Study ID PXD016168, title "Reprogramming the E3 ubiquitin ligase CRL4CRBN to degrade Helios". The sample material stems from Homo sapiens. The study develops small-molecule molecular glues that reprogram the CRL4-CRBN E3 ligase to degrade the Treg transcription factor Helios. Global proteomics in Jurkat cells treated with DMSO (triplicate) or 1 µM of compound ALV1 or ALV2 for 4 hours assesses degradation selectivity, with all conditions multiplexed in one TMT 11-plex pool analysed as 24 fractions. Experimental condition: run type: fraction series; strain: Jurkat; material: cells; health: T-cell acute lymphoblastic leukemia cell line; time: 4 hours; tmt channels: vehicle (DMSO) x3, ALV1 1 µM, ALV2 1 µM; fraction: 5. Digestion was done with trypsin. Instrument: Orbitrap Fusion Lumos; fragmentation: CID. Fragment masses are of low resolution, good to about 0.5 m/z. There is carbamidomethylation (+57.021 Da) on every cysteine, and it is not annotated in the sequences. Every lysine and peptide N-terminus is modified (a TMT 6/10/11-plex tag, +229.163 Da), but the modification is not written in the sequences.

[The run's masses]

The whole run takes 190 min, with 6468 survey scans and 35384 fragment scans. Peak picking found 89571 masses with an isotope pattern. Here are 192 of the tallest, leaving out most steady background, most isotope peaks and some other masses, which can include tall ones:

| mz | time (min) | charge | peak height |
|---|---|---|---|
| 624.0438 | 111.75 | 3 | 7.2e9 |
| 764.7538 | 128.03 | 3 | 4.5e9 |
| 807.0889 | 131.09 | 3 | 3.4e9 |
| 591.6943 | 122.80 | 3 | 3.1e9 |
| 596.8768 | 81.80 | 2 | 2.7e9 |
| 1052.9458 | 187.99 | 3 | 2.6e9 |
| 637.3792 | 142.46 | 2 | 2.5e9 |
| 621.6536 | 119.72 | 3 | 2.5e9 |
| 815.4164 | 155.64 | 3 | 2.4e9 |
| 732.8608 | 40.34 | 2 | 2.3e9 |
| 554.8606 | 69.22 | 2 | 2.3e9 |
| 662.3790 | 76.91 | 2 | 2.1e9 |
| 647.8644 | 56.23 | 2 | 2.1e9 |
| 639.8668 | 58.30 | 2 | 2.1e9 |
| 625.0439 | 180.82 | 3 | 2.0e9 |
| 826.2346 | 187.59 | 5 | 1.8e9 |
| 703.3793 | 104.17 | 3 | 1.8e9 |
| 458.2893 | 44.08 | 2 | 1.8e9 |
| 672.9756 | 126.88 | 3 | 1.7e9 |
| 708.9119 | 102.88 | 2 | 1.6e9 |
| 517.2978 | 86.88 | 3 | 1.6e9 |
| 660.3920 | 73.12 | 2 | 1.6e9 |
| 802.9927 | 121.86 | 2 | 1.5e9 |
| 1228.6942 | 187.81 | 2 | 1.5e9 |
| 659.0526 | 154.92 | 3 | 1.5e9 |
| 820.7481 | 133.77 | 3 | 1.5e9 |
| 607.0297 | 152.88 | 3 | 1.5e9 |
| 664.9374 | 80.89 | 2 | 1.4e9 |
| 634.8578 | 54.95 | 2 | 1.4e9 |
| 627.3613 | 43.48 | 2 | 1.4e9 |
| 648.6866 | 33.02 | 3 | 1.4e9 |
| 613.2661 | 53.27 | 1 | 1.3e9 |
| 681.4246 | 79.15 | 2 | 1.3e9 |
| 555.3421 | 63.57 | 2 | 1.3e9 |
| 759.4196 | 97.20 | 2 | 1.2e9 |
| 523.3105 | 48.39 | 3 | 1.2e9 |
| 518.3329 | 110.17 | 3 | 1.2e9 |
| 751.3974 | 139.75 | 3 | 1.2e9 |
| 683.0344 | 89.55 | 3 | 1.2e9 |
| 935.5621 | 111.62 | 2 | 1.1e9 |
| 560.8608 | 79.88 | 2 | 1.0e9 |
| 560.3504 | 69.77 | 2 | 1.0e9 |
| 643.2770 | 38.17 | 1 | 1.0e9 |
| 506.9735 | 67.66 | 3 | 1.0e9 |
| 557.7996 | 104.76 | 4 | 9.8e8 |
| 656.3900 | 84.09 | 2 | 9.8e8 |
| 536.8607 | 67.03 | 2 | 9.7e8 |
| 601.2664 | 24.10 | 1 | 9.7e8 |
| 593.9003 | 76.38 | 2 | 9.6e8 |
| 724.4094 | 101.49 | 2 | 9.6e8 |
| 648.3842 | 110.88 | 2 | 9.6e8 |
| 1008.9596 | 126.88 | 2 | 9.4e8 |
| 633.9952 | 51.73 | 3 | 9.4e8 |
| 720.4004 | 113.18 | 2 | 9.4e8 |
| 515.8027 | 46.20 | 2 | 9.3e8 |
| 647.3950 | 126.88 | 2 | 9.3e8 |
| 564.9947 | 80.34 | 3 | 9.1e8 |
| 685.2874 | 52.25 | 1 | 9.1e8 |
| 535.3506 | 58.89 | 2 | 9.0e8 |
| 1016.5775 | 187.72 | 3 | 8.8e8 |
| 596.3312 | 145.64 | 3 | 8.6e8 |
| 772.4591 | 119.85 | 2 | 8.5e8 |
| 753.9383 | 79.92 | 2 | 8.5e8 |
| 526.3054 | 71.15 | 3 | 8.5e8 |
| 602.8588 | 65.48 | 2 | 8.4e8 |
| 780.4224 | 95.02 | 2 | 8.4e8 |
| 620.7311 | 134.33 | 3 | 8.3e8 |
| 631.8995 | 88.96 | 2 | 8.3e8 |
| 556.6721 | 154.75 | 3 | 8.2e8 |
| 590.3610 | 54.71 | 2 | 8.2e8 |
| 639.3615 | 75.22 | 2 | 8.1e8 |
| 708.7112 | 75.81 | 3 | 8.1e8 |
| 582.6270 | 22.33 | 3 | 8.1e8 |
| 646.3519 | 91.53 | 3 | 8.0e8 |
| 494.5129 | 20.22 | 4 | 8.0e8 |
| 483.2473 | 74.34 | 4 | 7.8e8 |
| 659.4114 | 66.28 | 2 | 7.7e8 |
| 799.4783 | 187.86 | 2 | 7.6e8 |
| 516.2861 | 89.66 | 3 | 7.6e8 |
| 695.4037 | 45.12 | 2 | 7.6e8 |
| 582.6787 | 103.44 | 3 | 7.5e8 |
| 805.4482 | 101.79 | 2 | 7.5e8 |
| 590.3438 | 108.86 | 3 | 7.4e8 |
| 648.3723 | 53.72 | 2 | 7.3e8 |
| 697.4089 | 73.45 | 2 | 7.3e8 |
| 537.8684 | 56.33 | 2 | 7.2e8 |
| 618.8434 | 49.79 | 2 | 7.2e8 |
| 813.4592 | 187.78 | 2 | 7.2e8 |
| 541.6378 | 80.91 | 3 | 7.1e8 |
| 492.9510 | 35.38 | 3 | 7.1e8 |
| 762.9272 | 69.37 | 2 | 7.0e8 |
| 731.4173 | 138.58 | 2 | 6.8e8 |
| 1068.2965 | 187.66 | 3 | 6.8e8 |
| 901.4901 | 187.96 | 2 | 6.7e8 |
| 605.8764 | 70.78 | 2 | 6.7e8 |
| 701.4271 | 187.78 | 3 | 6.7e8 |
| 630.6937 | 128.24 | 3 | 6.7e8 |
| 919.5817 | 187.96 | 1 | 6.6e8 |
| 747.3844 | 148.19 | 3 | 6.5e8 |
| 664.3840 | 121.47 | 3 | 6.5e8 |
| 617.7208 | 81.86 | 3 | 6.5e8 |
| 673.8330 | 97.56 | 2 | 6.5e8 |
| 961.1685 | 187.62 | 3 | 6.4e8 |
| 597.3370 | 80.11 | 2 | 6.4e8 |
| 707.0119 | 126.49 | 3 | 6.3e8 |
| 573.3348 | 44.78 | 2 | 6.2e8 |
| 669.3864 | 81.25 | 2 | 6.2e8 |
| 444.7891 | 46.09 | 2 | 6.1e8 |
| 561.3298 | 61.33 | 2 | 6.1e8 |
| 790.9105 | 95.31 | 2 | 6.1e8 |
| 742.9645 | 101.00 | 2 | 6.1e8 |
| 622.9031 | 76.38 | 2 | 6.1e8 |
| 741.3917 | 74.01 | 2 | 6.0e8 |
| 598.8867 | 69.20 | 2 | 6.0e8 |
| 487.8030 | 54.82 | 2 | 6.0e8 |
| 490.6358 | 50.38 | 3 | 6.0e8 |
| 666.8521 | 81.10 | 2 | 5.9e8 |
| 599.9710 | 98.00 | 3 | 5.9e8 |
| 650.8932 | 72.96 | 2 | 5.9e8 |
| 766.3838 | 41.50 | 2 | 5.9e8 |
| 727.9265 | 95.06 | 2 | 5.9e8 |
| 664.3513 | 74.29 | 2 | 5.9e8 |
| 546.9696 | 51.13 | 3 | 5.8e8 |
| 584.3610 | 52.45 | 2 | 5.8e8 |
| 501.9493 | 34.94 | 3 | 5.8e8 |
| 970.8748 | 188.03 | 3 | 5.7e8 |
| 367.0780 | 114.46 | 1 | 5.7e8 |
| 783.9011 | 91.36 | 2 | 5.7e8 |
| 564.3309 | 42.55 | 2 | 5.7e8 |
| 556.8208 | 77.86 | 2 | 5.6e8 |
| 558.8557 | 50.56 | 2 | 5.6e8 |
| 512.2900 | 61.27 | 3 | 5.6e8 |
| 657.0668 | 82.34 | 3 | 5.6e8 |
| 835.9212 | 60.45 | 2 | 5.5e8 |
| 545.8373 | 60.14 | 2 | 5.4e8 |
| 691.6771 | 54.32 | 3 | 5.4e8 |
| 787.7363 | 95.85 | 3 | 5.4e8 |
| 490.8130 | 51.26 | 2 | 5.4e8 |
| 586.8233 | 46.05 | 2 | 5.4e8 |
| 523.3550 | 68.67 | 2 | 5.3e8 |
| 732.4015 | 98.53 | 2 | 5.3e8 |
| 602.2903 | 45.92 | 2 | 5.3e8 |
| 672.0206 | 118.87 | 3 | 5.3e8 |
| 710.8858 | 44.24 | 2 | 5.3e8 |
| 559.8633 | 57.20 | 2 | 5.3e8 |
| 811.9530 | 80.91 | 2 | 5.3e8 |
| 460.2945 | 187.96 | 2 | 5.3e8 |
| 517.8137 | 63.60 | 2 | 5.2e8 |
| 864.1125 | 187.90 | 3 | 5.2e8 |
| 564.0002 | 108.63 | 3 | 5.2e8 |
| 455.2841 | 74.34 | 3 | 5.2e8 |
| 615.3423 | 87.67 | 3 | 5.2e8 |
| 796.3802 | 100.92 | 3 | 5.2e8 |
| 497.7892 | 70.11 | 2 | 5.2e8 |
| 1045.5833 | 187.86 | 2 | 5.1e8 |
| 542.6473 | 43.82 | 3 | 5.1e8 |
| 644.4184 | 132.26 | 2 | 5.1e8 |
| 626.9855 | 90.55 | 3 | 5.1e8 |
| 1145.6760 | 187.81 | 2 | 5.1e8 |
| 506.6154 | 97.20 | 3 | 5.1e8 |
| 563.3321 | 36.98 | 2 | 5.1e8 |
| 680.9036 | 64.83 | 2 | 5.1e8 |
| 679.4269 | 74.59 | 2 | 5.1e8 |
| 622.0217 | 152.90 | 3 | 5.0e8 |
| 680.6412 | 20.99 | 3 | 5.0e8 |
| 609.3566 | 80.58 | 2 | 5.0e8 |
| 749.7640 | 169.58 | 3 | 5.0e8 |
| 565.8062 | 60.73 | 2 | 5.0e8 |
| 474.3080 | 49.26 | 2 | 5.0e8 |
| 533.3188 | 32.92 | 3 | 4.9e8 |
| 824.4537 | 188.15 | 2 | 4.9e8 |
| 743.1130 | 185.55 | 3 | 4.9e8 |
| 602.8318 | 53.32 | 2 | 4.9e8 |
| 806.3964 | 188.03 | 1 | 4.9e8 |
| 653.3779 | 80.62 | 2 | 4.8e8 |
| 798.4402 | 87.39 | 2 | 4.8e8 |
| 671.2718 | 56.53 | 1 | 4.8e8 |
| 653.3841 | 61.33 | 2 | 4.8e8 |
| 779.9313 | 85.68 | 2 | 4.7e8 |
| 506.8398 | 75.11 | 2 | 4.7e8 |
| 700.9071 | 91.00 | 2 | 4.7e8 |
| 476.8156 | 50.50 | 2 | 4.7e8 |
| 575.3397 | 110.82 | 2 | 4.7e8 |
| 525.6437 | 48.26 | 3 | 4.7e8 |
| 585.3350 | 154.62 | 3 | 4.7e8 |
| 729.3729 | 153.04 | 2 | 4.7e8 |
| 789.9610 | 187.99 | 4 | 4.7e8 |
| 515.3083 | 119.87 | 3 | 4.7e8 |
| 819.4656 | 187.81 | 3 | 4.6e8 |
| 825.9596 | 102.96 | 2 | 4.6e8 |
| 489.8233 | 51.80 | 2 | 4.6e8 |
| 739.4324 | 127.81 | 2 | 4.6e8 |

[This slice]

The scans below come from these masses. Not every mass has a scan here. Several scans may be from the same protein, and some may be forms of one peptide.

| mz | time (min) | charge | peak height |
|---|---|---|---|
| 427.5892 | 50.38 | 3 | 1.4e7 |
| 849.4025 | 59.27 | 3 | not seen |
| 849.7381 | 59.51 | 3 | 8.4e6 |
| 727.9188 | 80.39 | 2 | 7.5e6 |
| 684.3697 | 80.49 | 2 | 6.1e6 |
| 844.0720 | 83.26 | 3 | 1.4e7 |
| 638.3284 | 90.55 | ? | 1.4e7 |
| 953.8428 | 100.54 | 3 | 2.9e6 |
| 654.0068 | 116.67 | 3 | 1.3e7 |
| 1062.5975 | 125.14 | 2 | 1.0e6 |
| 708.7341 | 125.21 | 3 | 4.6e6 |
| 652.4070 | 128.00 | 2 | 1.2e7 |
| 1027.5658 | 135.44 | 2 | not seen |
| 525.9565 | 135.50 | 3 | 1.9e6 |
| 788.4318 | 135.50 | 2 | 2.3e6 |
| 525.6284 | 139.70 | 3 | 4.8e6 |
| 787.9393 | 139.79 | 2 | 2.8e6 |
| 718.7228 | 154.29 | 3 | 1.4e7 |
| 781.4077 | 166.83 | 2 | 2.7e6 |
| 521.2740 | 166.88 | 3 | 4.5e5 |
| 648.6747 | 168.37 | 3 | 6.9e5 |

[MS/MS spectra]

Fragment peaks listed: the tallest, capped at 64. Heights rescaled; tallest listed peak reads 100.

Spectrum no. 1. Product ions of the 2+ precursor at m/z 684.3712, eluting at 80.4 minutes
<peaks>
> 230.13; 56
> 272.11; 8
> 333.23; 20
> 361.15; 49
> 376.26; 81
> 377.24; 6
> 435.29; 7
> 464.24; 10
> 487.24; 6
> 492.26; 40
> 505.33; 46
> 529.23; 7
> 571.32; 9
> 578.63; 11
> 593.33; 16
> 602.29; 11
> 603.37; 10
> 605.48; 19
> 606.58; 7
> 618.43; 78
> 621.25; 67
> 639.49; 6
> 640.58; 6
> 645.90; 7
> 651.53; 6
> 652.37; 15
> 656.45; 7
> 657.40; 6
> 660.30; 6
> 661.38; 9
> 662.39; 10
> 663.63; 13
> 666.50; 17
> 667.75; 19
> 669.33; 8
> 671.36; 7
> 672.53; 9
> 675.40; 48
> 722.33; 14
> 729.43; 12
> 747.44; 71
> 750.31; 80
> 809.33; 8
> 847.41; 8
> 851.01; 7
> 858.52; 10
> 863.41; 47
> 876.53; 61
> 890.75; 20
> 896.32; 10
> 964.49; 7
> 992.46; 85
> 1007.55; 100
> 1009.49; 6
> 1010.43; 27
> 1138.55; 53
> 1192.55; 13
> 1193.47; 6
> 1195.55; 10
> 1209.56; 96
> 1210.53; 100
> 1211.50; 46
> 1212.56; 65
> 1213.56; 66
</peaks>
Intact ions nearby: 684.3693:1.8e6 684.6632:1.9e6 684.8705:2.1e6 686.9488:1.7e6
Assignment: MMEELEK (secure)
Protein: Centrosomal protein of 85 kDa-like (CEP85L, Q5SZL2)
Peak assignments:
333.23 → a1
361.15 → b1
376.26 → y1
377.24 → y1 iso1
464.24 → a2
487.24 → y2-H2O
492.26 → b2
505.33 → y2
593.33 → a3
618.43 → y3
621.25 → b3
675.40 → p-H2O^2+
722.33 → a4
729.43 → y4-H2O
747.44 → y4
750.31 → b4
858.52 → y5-H2O
863.41 → b5
876.53 → y5
964.49 → a6
992.46 → b6
1007.55 → y6

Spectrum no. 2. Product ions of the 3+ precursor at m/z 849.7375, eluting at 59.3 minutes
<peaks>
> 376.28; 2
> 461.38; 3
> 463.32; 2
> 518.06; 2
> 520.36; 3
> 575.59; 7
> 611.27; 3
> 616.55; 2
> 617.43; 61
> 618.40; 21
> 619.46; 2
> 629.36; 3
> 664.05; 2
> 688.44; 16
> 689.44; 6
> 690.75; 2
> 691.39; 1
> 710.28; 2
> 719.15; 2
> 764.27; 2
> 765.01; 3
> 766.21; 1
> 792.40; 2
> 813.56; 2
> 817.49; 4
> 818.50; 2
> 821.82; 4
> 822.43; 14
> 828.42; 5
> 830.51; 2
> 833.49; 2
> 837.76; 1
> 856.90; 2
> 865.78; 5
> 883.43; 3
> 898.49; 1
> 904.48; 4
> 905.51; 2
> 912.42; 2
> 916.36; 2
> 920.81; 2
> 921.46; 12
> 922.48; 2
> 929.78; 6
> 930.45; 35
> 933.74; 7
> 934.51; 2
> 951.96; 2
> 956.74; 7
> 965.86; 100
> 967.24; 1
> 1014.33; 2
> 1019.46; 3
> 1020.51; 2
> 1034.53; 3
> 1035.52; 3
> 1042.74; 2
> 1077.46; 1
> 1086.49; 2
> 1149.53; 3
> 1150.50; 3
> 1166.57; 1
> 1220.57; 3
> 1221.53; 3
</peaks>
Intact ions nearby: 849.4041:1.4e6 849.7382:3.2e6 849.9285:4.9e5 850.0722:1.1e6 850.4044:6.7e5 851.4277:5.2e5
Assignment: YVHYEIDACM[+15.9949]DSEAPGSK isolated at M+1 (secure)
Protein: N(6)-adenosine-methyltransferase catalytic subunit METTL3 (METTL3, Q86U44)
Peak assignments:
461.38 → b5^2+
520.36 → y3
617.43 → y4
618.40 → y4 iso1
629.36 → b3
688.44 → y5
689.44 → y5 iso1
792.40 → b4
817.49 → y6
818.50 → y6 iso1
821.82 → b11^2+
904.48 → y7
905.51 → y7 iso1
921.46 → b5
922.48 → b5 iso1
965.86 → b14^2+
1034.53 → b6
1035.52 → b6 iso1
1149.53 → b7
1166.57 → y9
1220.57 → b8

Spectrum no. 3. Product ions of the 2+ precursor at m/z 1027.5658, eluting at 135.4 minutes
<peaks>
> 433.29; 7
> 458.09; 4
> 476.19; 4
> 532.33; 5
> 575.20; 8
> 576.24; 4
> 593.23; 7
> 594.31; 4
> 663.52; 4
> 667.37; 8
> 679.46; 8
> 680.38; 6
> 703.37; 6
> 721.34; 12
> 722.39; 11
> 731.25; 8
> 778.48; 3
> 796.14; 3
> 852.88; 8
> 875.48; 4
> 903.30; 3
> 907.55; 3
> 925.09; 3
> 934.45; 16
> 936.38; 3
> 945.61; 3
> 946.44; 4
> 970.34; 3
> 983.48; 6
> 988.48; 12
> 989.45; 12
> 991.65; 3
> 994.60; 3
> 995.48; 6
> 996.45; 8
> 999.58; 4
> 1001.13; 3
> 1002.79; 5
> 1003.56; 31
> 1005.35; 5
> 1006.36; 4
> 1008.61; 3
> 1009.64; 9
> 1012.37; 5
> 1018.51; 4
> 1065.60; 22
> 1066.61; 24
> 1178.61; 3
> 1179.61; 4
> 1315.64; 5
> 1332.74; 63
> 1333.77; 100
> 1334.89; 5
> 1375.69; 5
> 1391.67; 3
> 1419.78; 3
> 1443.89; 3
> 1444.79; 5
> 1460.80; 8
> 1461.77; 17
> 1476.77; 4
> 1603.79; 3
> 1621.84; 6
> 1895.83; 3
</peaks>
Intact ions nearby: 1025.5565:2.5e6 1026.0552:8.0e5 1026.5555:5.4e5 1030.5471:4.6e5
Assignment: GALFQEISSNDISSK (probable)
Protein: DNA repair endonuclease XPF (ERCC4, Q92889)
Peak assignments:
532.33 → y3-H2O
663.52 → y4
778.48 → y5
988.48 → b7
1018.51 → p-H2O^2+
1066.61 → y8
1179.61 → y9
1391.67 → b11
1419.78 → y11-NH3
1476.77 → a12

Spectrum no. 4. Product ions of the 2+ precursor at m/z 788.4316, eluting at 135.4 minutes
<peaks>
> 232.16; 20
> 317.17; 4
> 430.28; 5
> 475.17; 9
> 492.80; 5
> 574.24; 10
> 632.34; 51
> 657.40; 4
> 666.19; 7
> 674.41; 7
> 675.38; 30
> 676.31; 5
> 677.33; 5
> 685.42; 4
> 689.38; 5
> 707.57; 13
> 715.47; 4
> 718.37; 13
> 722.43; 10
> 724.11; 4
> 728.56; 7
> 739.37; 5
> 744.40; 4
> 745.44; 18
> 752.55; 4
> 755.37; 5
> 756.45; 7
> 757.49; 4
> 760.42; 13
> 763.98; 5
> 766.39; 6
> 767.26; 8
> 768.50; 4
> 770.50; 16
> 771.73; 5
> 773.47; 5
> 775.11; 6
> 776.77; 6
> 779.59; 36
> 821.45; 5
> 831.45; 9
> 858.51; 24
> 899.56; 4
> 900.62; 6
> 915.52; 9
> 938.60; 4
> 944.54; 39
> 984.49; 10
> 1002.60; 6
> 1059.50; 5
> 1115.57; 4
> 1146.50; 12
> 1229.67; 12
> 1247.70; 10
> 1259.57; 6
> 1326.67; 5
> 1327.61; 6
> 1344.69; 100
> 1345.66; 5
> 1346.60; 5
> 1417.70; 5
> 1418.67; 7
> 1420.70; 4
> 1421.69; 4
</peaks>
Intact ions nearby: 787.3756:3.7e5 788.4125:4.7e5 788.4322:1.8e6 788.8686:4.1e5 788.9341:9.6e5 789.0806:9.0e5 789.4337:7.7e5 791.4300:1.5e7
Assignment: SISDLIGSLNN[+0.9840]GR (secure)
Protein: DNA repair endonuclease XPF (ERCC4, Q92889)
Peak assignments:
232.16 → y2
317.17 → b1
430.28 → b2
574.24 → y5
632.34 → b4
718.37 → y7
745.44 → b5
779.59 → p-H2O^2+
831.45 → y8
858.51 → b6
915.52 → b7
944.54 → y9
984.49 → b8-H2O
1002.60 → b8
1059.50 → y10
1115.57 → b9
1146.50 → y11
1229.67 → b10
1259.57 → y12
1326.67 → b11-H2O
1327.61 → b11-NH3
1344.69 → b11
1345.66 → b11 iso1

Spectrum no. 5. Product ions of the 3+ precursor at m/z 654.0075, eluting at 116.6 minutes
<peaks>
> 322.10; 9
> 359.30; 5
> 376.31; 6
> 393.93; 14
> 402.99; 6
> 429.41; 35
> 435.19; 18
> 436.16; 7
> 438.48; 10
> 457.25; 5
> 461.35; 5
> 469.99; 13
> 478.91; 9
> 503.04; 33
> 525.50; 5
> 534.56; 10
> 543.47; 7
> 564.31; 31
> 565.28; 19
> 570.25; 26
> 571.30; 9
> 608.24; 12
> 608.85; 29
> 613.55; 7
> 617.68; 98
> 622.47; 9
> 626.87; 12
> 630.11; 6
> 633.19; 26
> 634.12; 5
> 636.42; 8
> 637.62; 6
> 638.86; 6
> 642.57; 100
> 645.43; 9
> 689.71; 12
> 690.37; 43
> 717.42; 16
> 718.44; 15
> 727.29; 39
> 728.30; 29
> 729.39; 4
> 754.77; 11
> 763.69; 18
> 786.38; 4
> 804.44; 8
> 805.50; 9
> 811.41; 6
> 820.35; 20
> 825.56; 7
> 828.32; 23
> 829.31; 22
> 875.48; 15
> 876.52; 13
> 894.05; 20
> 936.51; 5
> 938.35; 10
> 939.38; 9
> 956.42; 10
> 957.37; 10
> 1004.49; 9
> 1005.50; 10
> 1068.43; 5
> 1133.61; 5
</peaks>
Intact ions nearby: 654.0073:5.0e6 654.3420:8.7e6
Assignment: QVIFSAEQTYELM[+15.9949]R (secure)
Protein: Nuclear pore complex protein Nup85 (NUP85, Q9BW27)
Peak assignments:
322.10 → y2
429.41 → a2
435.19 → y3
436.16 → y3 iso1
457.25 → b2
478.91 → y7^2+
503.04 → b7^2+
543.47 → y8^2+
564.31 → y4
617.68 → b9^2+
622.47 → y10^2+
717.42 → b4
727.29 → y5
763.69 → b11^2+
786.38 → b5-H2O
804.44 → b5
820.35 → b12^2+
828.32 → y6
875.48 → b6
938.35 → y7-H2O
956.42 → y7
1004.49 → b7
1068.43 → y8-NH3

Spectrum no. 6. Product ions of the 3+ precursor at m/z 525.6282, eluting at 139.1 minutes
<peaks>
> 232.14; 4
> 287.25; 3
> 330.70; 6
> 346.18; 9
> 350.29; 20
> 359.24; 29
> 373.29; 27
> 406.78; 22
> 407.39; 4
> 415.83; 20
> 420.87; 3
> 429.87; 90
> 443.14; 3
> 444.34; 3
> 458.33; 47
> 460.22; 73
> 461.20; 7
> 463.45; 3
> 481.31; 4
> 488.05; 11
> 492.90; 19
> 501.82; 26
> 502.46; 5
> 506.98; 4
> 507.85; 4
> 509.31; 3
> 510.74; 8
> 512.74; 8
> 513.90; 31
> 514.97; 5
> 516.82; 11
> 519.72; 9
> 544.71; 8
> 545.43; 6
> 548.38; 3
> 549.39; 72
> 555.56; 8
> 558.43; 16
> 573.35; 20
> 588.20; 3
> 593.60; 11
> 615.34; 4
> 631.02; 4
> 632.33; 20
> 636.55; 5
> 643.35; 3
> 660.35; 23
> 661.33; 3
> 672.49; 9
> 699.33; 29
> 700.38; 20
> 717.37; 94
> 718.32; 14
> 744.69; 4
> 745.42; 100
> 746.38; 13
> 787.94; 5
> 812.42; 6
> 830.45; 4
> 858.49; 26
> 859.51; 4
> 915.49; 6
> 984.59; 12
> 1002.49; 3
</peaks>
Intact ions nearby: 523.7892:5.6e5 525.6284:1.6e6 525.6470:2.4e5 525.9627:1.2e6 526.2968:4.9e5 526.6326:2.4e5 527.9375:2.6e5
Relative to scan 4, this peptide measures about 0.99 Da lighter. Recurring here: that scan's b4, b5, b6, b7, b8 and y2.
Assignment: SISDLIGSLNNGR (secure)
Protein: DNA repair endonuclease XPF (ERCC4, Q92889)
Peak assignments:
232.14 → y2
287.25 → y5^2+
330.70 → y6^2+
346.18 → y3
350.29 → y7-H2O^2+
359.24 → y7^2+
373.29 → b5^2+
406.78 → y8-H2O^2+
415.83 → y8^2+
429.87 → b6^2+
458.33 → b7^2+
460.22 → y4
461.20 → y4 iso1
492.90 → b8-H2O^2+
501.82 → b8^2+
519.72 → p-H2O^3+
549.39 → b9-H2O^2+
558.43 → b9^2+
573.35 → y5
632.33 → b4
643.35 → y6-NH3
660.35 → y6
661.33 → y6 iso1
672.49 → b11^2+
699.33 → y7-H2O
717.37 → y7
718.32 → y7 iso1
745.42 → b5
746.38 → b5 iso1
812.42 → y8-H2O
830.45 → y8
858.49 → b6
859.51 → b6 iso1
915.49 → b7
984.59 → b8-H2O
1002.49 → b8

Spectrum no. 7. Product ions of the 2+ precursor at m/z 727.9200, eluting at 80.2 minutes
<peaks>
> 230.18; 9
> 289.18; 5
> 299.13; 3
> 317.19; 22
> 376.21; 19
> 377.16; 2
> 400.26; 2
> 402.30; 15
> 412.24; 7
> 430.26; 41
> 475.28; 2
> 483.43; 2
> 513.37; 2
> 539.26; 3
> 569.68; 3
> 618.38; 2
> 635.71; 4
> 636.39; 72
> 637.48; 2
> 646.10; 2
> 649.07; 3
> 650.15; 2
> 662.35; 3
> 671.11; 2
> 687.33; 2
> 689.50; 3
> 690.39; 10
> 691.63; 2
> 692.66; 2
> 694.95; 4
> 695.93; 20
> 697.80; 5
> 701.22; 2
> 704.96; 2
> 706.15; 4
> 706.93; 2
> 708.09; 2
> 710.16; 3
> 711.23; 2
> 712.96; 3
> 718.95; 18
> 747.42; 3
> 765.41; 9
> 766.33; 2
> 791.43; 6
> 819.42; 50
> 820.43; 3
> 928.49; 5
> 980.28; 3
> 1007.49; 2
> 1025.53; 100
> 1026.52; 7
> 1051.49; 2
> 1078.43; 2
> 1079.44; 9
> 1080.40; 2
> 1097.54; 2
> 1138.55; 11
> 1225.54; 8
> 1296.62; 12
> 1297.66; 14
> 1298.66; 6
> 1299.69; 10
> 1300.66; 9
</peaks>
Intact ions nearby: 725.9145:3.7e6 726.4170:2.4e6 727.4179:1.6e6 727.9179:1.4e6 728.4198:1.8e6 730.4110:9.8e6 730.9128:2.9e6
Assignment: SLPYEPYK (secure)
Protein: Macrophage immunometabolism regulator (MACIR, Q96GV9)
Peak assignments:
289.18 → a1
317.19 → b1
376.21 → y1
377.16 → y1 iso1
402.30 → a2
412.24 → b2-H2O
430.26 → b2
539.26 → y2
618.38 → y3-H2O
636.39 → y3
637.48 → y3 iso1
662.35 → a4
690.39 → b4
718.95 → p-H2O^2+
747.42 → y4-H2O
765.41 → y4
766.33 → y4 iso1
791.43 → a5
819.42 → b5
820.43 → b5 iso1
928.49 → y5
1007.49 → y6-H2O
1025.53 → y6
1026.52 → y6 iso1
1051.49 → a7
1079.44 → b7
1080.40 → b7 iso1
1138.55 → y7

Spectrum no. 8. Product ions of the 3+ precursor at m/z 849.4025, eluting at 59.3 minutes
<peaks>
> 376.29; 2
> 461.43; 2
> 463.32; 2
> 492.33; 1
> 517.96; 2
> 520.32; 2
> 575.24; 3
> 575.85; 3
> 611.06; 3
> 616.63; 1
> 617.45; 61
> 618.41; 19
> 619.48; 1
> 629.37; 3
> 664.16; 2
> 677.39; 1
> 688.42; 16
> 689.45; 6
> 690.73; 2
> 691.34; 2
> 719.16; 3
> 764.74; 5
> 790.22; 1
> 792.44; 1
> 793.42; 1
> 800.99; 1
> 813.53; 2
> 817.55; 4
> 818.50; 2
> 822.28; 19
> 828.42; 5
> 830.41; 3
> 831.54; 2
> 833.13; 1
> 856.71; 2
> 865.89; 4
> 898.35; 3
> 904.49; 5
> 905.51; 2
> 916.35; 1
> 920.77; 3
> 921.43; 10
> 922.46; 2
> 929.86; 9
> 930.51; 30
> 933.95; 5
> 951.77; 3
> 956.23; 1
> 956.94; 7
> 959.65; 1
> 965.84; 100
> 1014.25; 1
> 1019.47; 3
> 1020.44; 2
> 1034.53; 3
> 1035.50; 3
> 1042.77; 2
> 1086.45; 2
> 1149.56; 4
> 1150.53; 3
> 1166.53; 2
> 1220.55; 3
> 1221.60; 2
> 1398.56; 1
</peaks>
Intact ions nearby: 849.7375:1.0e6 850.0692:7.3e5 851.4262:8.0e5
Assignment: YVHYEIDACM[+15.9949]DSEAPGSK (secure)
Protein: N(6)-adenosine-methyltransferase catalytic subunit METTL3 (METTL3, Q86U44)
Peak assignments:
376.29 → y1
461.43 → b5^2+
492.33 → b2
520.32 → y3
617.45 → y4
618.41 → y4 iso1
629.37 → b3
688.42 → y5
689.45 → y5 iso1
792.44 → b4
817.55 → y6
818.50 → y6 iso1
822.28 → b11^2+
904.49 → y7
905.51 → y7 iso1
921.43 → b5
922.46 → b5 iso1
929.86 → b13^2+
965.84 → b14^2+
1019.47 → y8
1020.44 → y8 iso1
1034.53 → b6
1149.56 → b7
1150.53 → b7 iso1
1166.53 → y9
1220.55 → b8
1221.60 → b8 iso1

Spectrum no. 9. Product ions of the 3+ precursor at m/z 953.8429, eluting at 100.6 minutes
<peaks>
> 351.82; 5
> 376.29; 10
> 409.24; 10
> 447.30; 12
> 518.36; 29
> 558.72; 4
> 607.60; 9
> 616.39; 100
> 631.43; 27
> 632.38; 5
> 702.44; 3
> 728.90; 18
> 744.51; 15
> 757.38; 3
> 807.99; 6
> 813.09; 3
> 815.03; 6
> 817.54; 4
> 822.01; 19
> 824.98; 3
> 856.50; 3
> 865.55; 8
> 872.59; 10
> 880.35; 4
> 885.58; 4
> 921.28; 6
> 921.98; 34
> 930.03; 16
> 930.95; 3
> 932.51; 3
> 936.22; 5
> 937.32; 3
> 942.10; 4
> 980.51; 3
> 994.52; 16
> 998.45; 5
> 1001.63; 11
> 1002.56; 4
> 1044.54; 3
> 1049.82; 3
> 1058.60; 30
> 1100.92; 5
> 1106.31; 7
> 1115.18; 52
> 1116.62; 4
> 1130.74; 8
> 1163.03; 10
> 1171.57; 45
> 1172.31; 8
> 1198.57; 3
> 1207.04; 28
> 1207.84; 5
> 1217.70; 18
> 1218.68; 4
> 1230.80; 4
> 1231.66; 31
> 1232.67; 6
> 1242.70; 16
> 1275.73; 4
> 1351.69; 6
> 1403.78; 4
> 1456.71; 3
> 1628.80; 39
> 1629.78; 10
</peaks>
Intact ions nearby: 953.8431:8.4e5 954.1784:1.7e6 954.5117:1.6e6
Assignment: KDDANNDPQWSEEQLIAAK (secure)
Protein: Bifunctional phosphoribosylaminoimidazole carboxylase/phosphoribosylaminoimidazole succinocarboxamide synthetase (PAICS, P22234)
Peak assignments:
351.82 → b2^2+
376.29 → y1
409.24 → b3^2+
447.30 → y2
518.36 → y3
558.72 → b6^2+
616.39 → b7^2+
631.43 → y4
632.38 → y4 iso1
728.90 → b9^2+
744.51 → y5
757.38 → y11-H2O^2+
813.09 → b10-H2O^2+
815.03 → y12^2+
817.54 → b3
822.01 → b10^2+
856.50 → b11-H2O^2+
865.55 → b11^2+
872.59 → y6
994.52 → b13^2+
1001.63 → y7
1058.60 → b14^2+
1115.18 → b15^2+
1116.62 → b6
1130.74 → y8
1163.03 → b16-NH3^2+ or b16-H2O^2+
1171.57 → b16^2+
1207.04 → b17^2+
1217.70 → y9
1218.68 → y9 iso1
1231.66 → b7
1232.67 → b7 iso1
1242.70 → b18^2+
1403.78 → y10
1456.71 → b9
1628.80 → y12
1629.78 → y12 iso1

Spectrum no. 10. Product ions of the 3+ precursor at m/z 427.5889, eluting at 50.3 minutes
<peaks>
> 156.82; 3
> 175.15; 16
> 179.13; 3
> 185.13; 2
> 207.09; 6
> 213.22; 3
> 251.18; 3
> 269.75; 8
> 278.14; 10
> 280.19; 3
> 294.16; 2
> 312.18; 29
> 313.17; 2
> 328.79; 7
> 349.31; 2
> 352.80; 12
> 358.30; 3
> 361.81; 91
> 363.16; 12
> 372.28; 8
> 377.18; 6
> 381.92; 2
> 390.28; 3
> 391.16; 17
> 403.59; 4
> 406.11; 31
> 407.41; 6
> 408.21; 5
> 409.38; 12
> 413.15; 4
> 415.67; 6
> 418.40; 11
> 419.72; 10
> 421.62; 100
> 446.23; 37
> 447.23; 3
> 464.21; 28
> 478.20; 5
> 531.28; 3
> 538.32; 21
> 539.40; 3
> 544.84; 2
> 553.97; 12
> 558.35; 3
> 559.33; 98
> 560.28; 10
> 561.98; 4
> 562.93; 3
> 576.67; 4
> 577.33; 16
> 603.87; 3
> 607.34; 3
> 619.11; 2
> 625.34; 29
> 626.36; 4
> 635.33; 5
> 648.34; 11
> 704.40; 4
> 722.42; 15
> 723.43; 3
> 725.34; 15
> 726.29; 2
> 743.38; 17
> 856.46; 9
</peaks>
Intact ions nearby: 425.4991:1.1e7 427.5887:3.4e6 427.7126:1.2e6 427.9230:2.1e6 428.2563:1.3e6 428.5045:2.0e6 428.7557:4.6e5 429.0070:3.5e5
Assignment: SELPSLIHR (secure)
Protein: DNA repair endonuclease XPF (ERCC4, Q92889)
Peak assignments:
175.15 → y1
269.75 → y4^2+
294.16 → y2-H2O
312.18 → y2
328.79 → b4^2+
352.80 → y6-H2O^2+
361.81 → y6^2+
363.16 → b5-H2O^2+
372.28 → b5^2+
409.38 → y7-H2O^2+
418.40 → y7^2+
419.72 → b6-H2O^2+
421.62 → p-H2O^3+
446.23 → b2
447.23 → b2 iso1
531.28 → a3
538.32 → y4
539.40 → y4 iso1
553.97 → b8^2+
559.33 → b3
560.28 → b3 iso1
607.34 → y5-H2O
625.34 → y5
626.36 → y5 iso1
704.40 → y6-H2O
722.42 → y6
723.43 → y6 iso1
743.38 → b5
856.46 → b6

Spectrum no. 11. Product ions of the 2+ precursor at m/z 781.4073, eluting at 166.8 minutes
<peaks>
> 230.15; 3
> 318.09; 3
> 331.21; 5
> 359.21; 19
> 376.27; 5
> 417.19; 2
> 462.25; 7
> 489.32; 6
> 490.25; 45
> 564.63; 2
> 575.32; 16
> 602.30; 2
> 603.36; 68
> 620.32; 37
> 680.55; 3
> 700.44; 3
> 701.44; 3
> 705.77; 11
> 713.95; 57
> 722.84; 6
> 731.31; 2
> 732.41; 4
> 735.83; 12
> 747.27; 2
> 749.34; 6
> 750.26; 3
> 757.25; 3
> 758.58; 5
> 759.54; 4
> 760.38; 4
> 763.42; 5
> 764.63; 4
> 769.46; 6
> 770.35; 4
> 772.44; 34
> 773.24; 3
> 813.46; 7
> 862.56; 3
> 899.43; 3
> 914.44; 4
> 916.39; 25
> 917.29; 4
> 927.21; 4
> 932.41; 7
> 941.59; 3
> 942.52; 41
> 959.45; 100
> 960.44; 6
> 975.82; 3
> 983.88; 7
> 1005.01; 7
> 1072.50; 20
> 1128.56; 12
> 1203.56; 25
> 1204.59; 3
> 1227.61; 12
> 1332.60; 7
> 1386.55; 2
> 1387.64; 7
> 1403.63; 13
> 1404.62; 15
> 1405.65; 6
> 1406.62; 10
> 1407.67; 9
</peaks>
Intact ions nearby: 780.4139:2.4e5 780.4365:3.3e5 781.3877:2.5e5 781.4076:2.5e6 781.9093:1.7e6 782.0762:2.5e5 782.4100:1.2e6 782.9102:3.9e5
Assignment: EMIPIEWVCR (secure)
Protein: Bifunctional phosphoribosylaminoimidazole carboxylase/phosphoribosylaminoimidazole succinocarboxamide synthetase (PAICS, P22234)
Peak assignments:
318.09 → y2-NH3
331.21 → a1
359.21 → b1
417.19 → y3-NH3
462.25 → a2
490.25 → b2
575.32 → a3
603.36 → b3
620.32 → y4
700.44 → b4
731.31 → y5-H2O
749.34 → y5
750.26 → y5 iso1
772.44 → p-H2O^2+
813.46 → b5
941.59 → y7-H2O
942.52 → b6
959.45 → y7
960.44 → y7 iso1
1072.50 → y8
1128.56 → b7
1203.56 → y9
1204.59 → y9 iso1
1227.61 → b8
1387.64 → b9

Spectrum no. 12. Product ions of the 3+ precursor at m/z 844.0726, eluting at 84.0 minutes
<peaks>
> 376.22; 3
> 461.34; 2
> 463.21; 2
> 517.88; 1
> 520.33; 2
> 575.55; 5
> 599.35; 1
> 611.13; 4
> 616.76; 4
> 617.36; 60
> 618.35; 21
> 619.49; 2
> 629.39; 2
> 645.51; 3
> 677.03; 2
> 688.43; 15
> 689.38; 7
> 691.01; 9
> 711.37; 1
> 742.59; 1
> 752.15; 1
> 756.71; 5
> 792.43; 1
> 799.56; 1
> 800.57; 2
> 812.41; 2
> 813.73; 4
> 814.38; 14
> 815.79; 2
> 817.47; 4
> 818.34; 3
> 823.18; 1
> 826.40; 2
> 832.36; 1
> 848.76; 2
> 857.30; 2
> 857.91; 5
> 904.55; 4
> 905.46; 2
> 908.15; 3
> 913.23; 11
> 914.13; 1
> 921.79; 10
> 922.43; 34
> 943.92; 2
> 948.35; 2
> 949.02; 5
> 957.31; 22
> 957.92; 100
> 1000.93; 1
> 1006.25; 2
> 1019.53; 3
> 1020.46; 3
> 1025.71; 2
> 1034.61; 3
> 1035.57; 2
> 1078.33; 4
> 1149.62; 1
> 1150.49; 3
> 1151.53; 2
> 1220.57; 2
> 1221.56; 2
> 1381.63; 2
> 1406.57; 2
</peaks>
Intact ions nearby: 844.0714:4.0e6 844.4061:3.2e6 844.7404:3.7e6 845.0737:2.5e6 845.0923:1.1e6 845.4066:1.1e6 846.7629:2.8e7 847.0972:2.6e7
Against scan 8, the neutral mass is about 15.99 Da lighter. The peaks in common include scan 8's b7, y1, y3, y4, y5, y6, y7 and y8. Moved by the same mass, divided by the ion's charge: that scan's b13^2+ to 921.79, y9 to 1150.49.
Assignment: YVHYEIDACMDSEAPGSK (secure)
Protein: N(6)-adenosine-methyltransferase catalytic subunit METTL3 (METTL3, Q86U44)
Peak assignments:
376.22 → y1
461.34 → b5^2+
463.21 → y2
520.33 → y3
617.36 → y4
618.35 → y4 iso1
629.39 → b3
688.43 → y5
689.38 → y5 iso1
691.01 → b9^2+
817.47 → y6
857.30 → b12^2+
904.55 → y7
905.46 → y7 iso1
913.23 → b13-H2O^2+
921.79 → b13^2+
957.31 → b14^2+
1006.25 → b15^2+
1019.53 → y8
1034.61 → b6
1035.57 → b6 iso1
1149.62 → b7
1150.49 → y9
1151.53 → y9 iso1
1381.63 → y11

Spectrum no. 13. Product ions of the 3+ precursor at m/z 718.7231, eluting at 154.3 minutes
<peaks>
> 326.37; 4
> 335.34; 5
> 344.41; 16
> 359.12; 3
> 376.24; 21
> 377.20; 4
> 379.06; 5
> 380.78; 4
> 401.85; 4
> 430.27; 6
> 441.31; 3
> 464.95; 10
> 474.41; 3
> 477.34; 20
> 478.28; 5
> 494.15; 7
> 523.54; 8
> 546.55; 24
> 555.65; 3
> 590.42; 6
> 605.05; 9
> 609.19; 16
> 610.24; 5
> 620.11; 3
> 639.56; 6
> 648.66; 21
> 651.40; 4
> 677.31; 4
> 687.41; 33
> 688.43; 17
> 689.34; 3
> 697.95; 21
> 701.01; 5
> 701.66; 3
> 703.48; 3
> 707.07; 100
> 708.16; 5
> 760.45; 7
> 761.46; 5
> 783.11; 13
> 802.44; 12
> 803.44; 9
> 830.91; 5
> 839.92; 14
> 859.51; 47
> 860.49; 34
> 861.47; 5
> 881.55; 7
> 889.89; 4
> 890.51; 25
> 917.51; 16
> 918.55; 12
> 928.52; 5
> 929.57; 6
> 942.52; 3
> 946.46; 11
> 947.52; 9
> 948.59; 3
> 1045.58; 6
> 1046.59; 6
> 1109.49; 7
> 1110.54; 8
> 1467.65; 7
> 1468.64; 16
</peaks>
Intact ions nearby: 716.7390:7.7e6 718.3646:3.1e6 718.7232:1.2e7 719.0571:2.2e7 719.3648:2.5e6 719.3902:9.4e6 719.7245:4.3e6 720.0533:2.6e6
Assignment: GLSCLVSYQDDPLTK (secure)
Protein: Signal transducer and activator of transcription 2 (STAT2, P52630)
Peak assignments:
344.41 → y4^2+
376.24 → y1
377.20 → y1 iso1
401.85 → y5^2+
464.95 → b7-H2O^2+
477.34 → y2
478.28 → y2 iso1
523.54 → y7^2+
546.55 → b8-H2O^2+
590.42 → y3
605.05 → y8^2+
648.66 → y9^2+
687.41 → y4
688.43 → y4 iso1
697.95 → y10^2+
760.45 → b5
761.46 → b5 iso1
783.11 → b12^2+
802.44 → y5
839.92 → b13^2+
859.51 → b6
889.89 → b14^2+
917.51 → y6
918.55 → y6 iso1
928.52 → b7-H2O
946.46 → b7
1045.58 → y7
1109.49 → b8
1467.65 → b11

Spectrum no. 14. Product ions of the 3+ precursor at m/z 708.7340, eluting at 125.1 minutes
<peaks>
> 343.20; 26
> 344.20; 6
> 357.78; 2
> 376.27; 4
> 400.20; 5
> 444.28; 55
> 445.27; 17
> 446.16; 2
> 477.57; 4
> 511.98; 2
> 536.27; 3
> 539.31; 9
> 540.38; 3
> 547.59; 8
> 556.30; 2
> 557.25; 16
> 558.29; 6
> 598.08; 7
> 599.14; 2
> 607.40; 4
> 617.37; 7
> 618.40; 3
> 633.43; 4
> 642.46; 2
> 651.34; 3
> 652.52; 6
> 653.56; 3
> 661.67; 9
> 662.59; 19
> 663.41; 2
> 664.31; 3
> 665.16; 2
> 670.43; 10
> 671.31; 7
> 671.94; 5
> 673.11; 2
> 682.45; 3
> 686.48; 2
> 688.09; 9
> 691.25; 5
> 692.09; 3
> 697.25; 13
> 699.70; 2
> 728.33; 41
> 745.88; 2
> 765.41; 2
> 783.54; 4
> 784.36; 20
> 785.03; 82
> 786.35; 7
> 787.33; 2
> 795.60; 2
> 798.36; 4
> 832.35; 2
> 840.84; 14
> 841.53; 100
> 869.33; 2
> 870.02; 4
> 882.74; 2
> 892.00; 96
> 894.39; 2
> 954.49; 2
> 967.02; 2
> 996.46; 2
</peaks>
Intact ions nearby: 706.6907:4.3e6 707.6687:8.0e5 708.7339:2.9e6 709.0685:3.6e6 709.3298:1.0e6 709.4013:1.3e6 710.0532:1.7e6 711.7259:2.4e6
Assignment: ASASAPAPASATEILLTPAR (probable)
Protein: Integral membrane protein 2C (ITM2C, Q9NQX7)
Peak assignments:
343.20 → y3
444.28 → y4
445.27 → y4 iso1
539.31 → y5-H2O
547.59 → b11-H2O^2+
557.25 → y5
558.29 → y5 iso1
617.37 → b5
618.40 → b5 iso1
652.52 → y6-H2O
653.56 → y6-H2O iso1
662.59 → b13-H2O^2+
670.43 → y6
728.33 → b14^2+
783.54 → y7
784.36 → b15^2+
840.84 → b16^2+

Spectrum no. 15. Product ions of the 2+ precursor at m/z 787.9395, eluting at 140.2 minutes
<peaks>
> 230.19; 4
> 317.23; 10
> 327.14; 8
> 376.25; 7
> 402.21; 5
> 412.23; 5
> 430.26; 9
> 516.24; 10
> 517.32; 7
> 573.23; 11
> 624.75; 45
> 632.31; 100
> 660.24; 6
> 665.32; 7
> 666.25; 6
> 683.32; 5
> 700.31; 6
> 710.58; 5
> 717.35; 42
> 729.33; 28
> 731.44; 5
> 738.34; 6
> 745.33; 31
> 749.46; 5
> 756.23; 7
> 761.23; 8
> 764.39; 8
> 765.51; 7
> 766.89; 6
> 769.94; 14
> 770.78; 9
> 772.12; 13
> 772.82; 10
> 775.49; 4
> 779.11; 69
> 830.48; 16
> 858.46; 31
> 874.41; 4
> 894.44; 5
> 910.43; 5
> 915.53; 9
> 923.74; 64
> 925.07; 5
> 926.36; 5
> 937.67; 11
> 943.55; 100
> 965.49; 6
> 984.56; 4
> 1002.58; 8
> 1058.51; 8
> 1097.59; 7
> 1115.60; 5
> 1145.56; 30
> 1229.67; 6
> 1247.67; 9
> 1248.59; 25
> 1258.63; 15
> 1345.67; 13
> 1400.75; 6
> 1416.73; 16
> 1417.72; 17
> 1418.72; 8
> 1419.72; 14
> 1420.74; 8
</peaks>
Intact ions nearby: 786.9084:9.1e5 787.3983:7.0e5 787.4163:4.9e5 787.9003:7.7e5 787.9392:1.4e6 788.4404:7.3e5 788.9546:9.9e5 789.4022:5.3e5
Same neutral mass as scan 6, at another charge. Shared peaks include scan 6's b4, b5, b6, b7, b8, y6, y7 and y8.
Assignment: SISDLIGSLNNGR (secure)
Protein: DNA repair endonuclease XPF (ERCC4, Q92889)
Peak assignments:
317.23 → b1
402.21 → a2
412.23 → b2-H2O
430.26 → b2
517.32 → b3
573.23 → y5 or y11^2+
632.31 → b4
660.24 → y6
700.31 → y7-NH3
717.35 → y7
745.33 → b5
779.11 → p-H2O^2+
830.48 → y8
858.46 → b6
915.53 → b7
943.55 → y9
984.56 → b8-H2O
1002.58 → b8
1058.51 → y10
1097.59 → b9-H2O
1115.60 → b9
1145.56 → y11
1229.67 → b10
1258.63 → y12
1400.75 → b12

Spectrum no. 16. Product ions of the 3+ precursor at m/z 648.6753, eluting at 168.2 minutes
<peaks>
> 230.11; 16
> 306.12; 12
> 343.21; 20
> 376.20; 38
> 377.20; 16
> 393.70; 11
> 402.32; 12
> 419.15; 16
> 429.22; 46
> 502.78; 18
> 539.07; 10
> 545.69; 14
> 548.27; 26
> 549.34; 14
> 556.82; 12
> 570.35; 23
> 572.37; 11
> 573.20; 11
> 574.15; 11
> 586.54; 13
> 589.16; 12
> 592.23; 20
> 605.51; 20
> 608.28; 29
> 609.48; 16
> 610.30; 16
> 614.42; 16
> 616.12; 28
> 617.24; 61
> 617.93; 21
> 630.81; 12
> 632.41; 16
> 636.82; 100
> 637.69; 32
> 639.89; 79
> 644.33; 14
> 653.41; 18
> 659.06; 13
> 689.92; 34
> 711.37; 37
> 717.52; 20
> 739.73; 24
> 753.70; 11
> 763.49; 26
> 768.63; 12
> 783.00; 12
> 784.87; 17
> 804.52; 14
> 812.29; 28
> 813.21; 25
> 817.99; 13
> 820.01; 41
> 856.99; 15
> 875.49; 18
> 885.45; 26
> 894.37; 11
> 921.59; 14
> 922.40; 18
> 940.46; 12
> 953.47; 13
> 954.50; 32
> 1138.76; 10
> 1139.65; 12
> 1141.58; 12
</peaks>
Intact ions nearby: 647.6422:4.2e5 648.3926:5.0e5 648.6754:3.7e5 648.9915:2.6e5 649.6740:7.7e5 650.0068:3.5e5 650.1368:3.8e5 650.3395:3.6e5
Compared with scan 5, the neutral mass is about 16.00 Da lighter. The peaks in common include scan 5's b4, b5, b6, b7^2+, b9^2+, b11^2+ and b12^2+. Shifted by that mass: that scan's y2 to 306.12, y3 to 419.15, y4 to 548.27, y5 to 711.37, y6 to 812.29.
Assignment: QVIFSAEQTYELMR (secure)
Protein: Nuclear pore complex protein Nup85 (NUP85, Q9BW27)
Peak assignments:
306.12 → y2
419.15 → y3
429.22 → a2
502.78 → b7^2+
548.27 → y4
570.35 → b3
608.28 → b9-H2O^2+
614.42 → y10^2+
617.24 → b9^2+
689.92 → b10-H2O^2+
711.37 → y5
717.52 → b4
763.49 → b11^2+
804.52 → b5
812.29 → y6
820.01 → b12^2+
875.49 → b6
885.45 → b13^2+
940.46 → y7

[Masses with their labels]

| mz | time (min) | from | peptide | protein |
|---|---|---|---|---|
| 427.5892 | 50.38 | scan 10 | SELPSLIHR | ERCC4 |
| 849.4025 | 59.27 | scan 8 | YVHYEIDACM[+15.9949]DSEAPGSK | METTL3 |
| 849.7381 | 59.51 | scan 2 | YVHYEIDACM[+15.9949]DSEAPGSK isolated at M+1 | METTL3 |
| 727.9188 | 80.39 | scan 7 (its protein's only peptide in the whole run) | SLPYEPYK | MACIR (rests on one peptide) |
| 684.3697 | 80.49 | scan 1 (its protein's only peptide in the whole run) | MMEELEK | CEP85L (rests on one peptide) |
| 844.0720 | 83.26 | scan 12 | YVHYEIDACMDSEAPGSK | METTL3 |
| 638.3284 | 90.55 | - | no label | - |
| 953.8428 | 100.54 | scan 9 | KDDANNDPQWSEEQLIAAK | PAICS |
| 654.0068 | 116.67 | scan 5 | QVIFSAEQTYELM[+15.9949]R | NUP85 |
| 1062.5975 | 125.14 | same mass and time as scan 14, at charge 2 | ASASAPAPASATEILLTPAR | ITM2C |
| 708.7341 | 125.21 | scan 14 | ASASAPAPASATEILLTPAR | ITM2C |
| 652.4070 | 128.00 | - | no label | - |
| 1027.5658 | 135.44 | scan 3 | GALFQEISSNDISSK | ERCC4 |
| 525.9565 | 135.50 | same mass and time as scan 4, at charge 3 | SISDLIGSLNN[+0.9840]GR | ERCC4 |
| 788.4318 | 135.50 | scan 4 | SISDLIGSLNN[+0.9840]GR | ERCC4 |
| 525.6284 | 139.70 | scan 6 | SISDLIGSLNNGR | ERCC4 |
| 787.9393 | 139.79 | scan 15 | SISDLIGSLNNGR | ERCC4 |
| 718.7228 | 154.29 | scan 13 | GLSCLVSYQDDPLTK | STAT2 |
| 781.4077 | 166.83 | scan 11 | EMIPIEWVCR | PAICS |
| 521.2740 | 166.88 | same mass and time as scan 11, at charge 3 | EMIPIEWVCR | PAICS |
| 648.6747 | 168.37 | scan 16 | QVIFSAEQTYELMR | NUP85 |

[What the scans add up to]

- Scans 3, 4, 6, 10 and 15: 3 peptides of DNA repair endonuclease XPF (ERCC4, Q92889). These scans cover residues 693-701, 728-740 and 773-787 of its 916 residues.
- Scans 9 and 11: 2 peptides of Bifunctional phosphoribosylaminoimidazole carboxylase/phosphoribosylaminoimidazole succinocarboxamide synthetase (PAICS, P22234). These scans cover residues 92-101 and 131-149 of its 425 residues.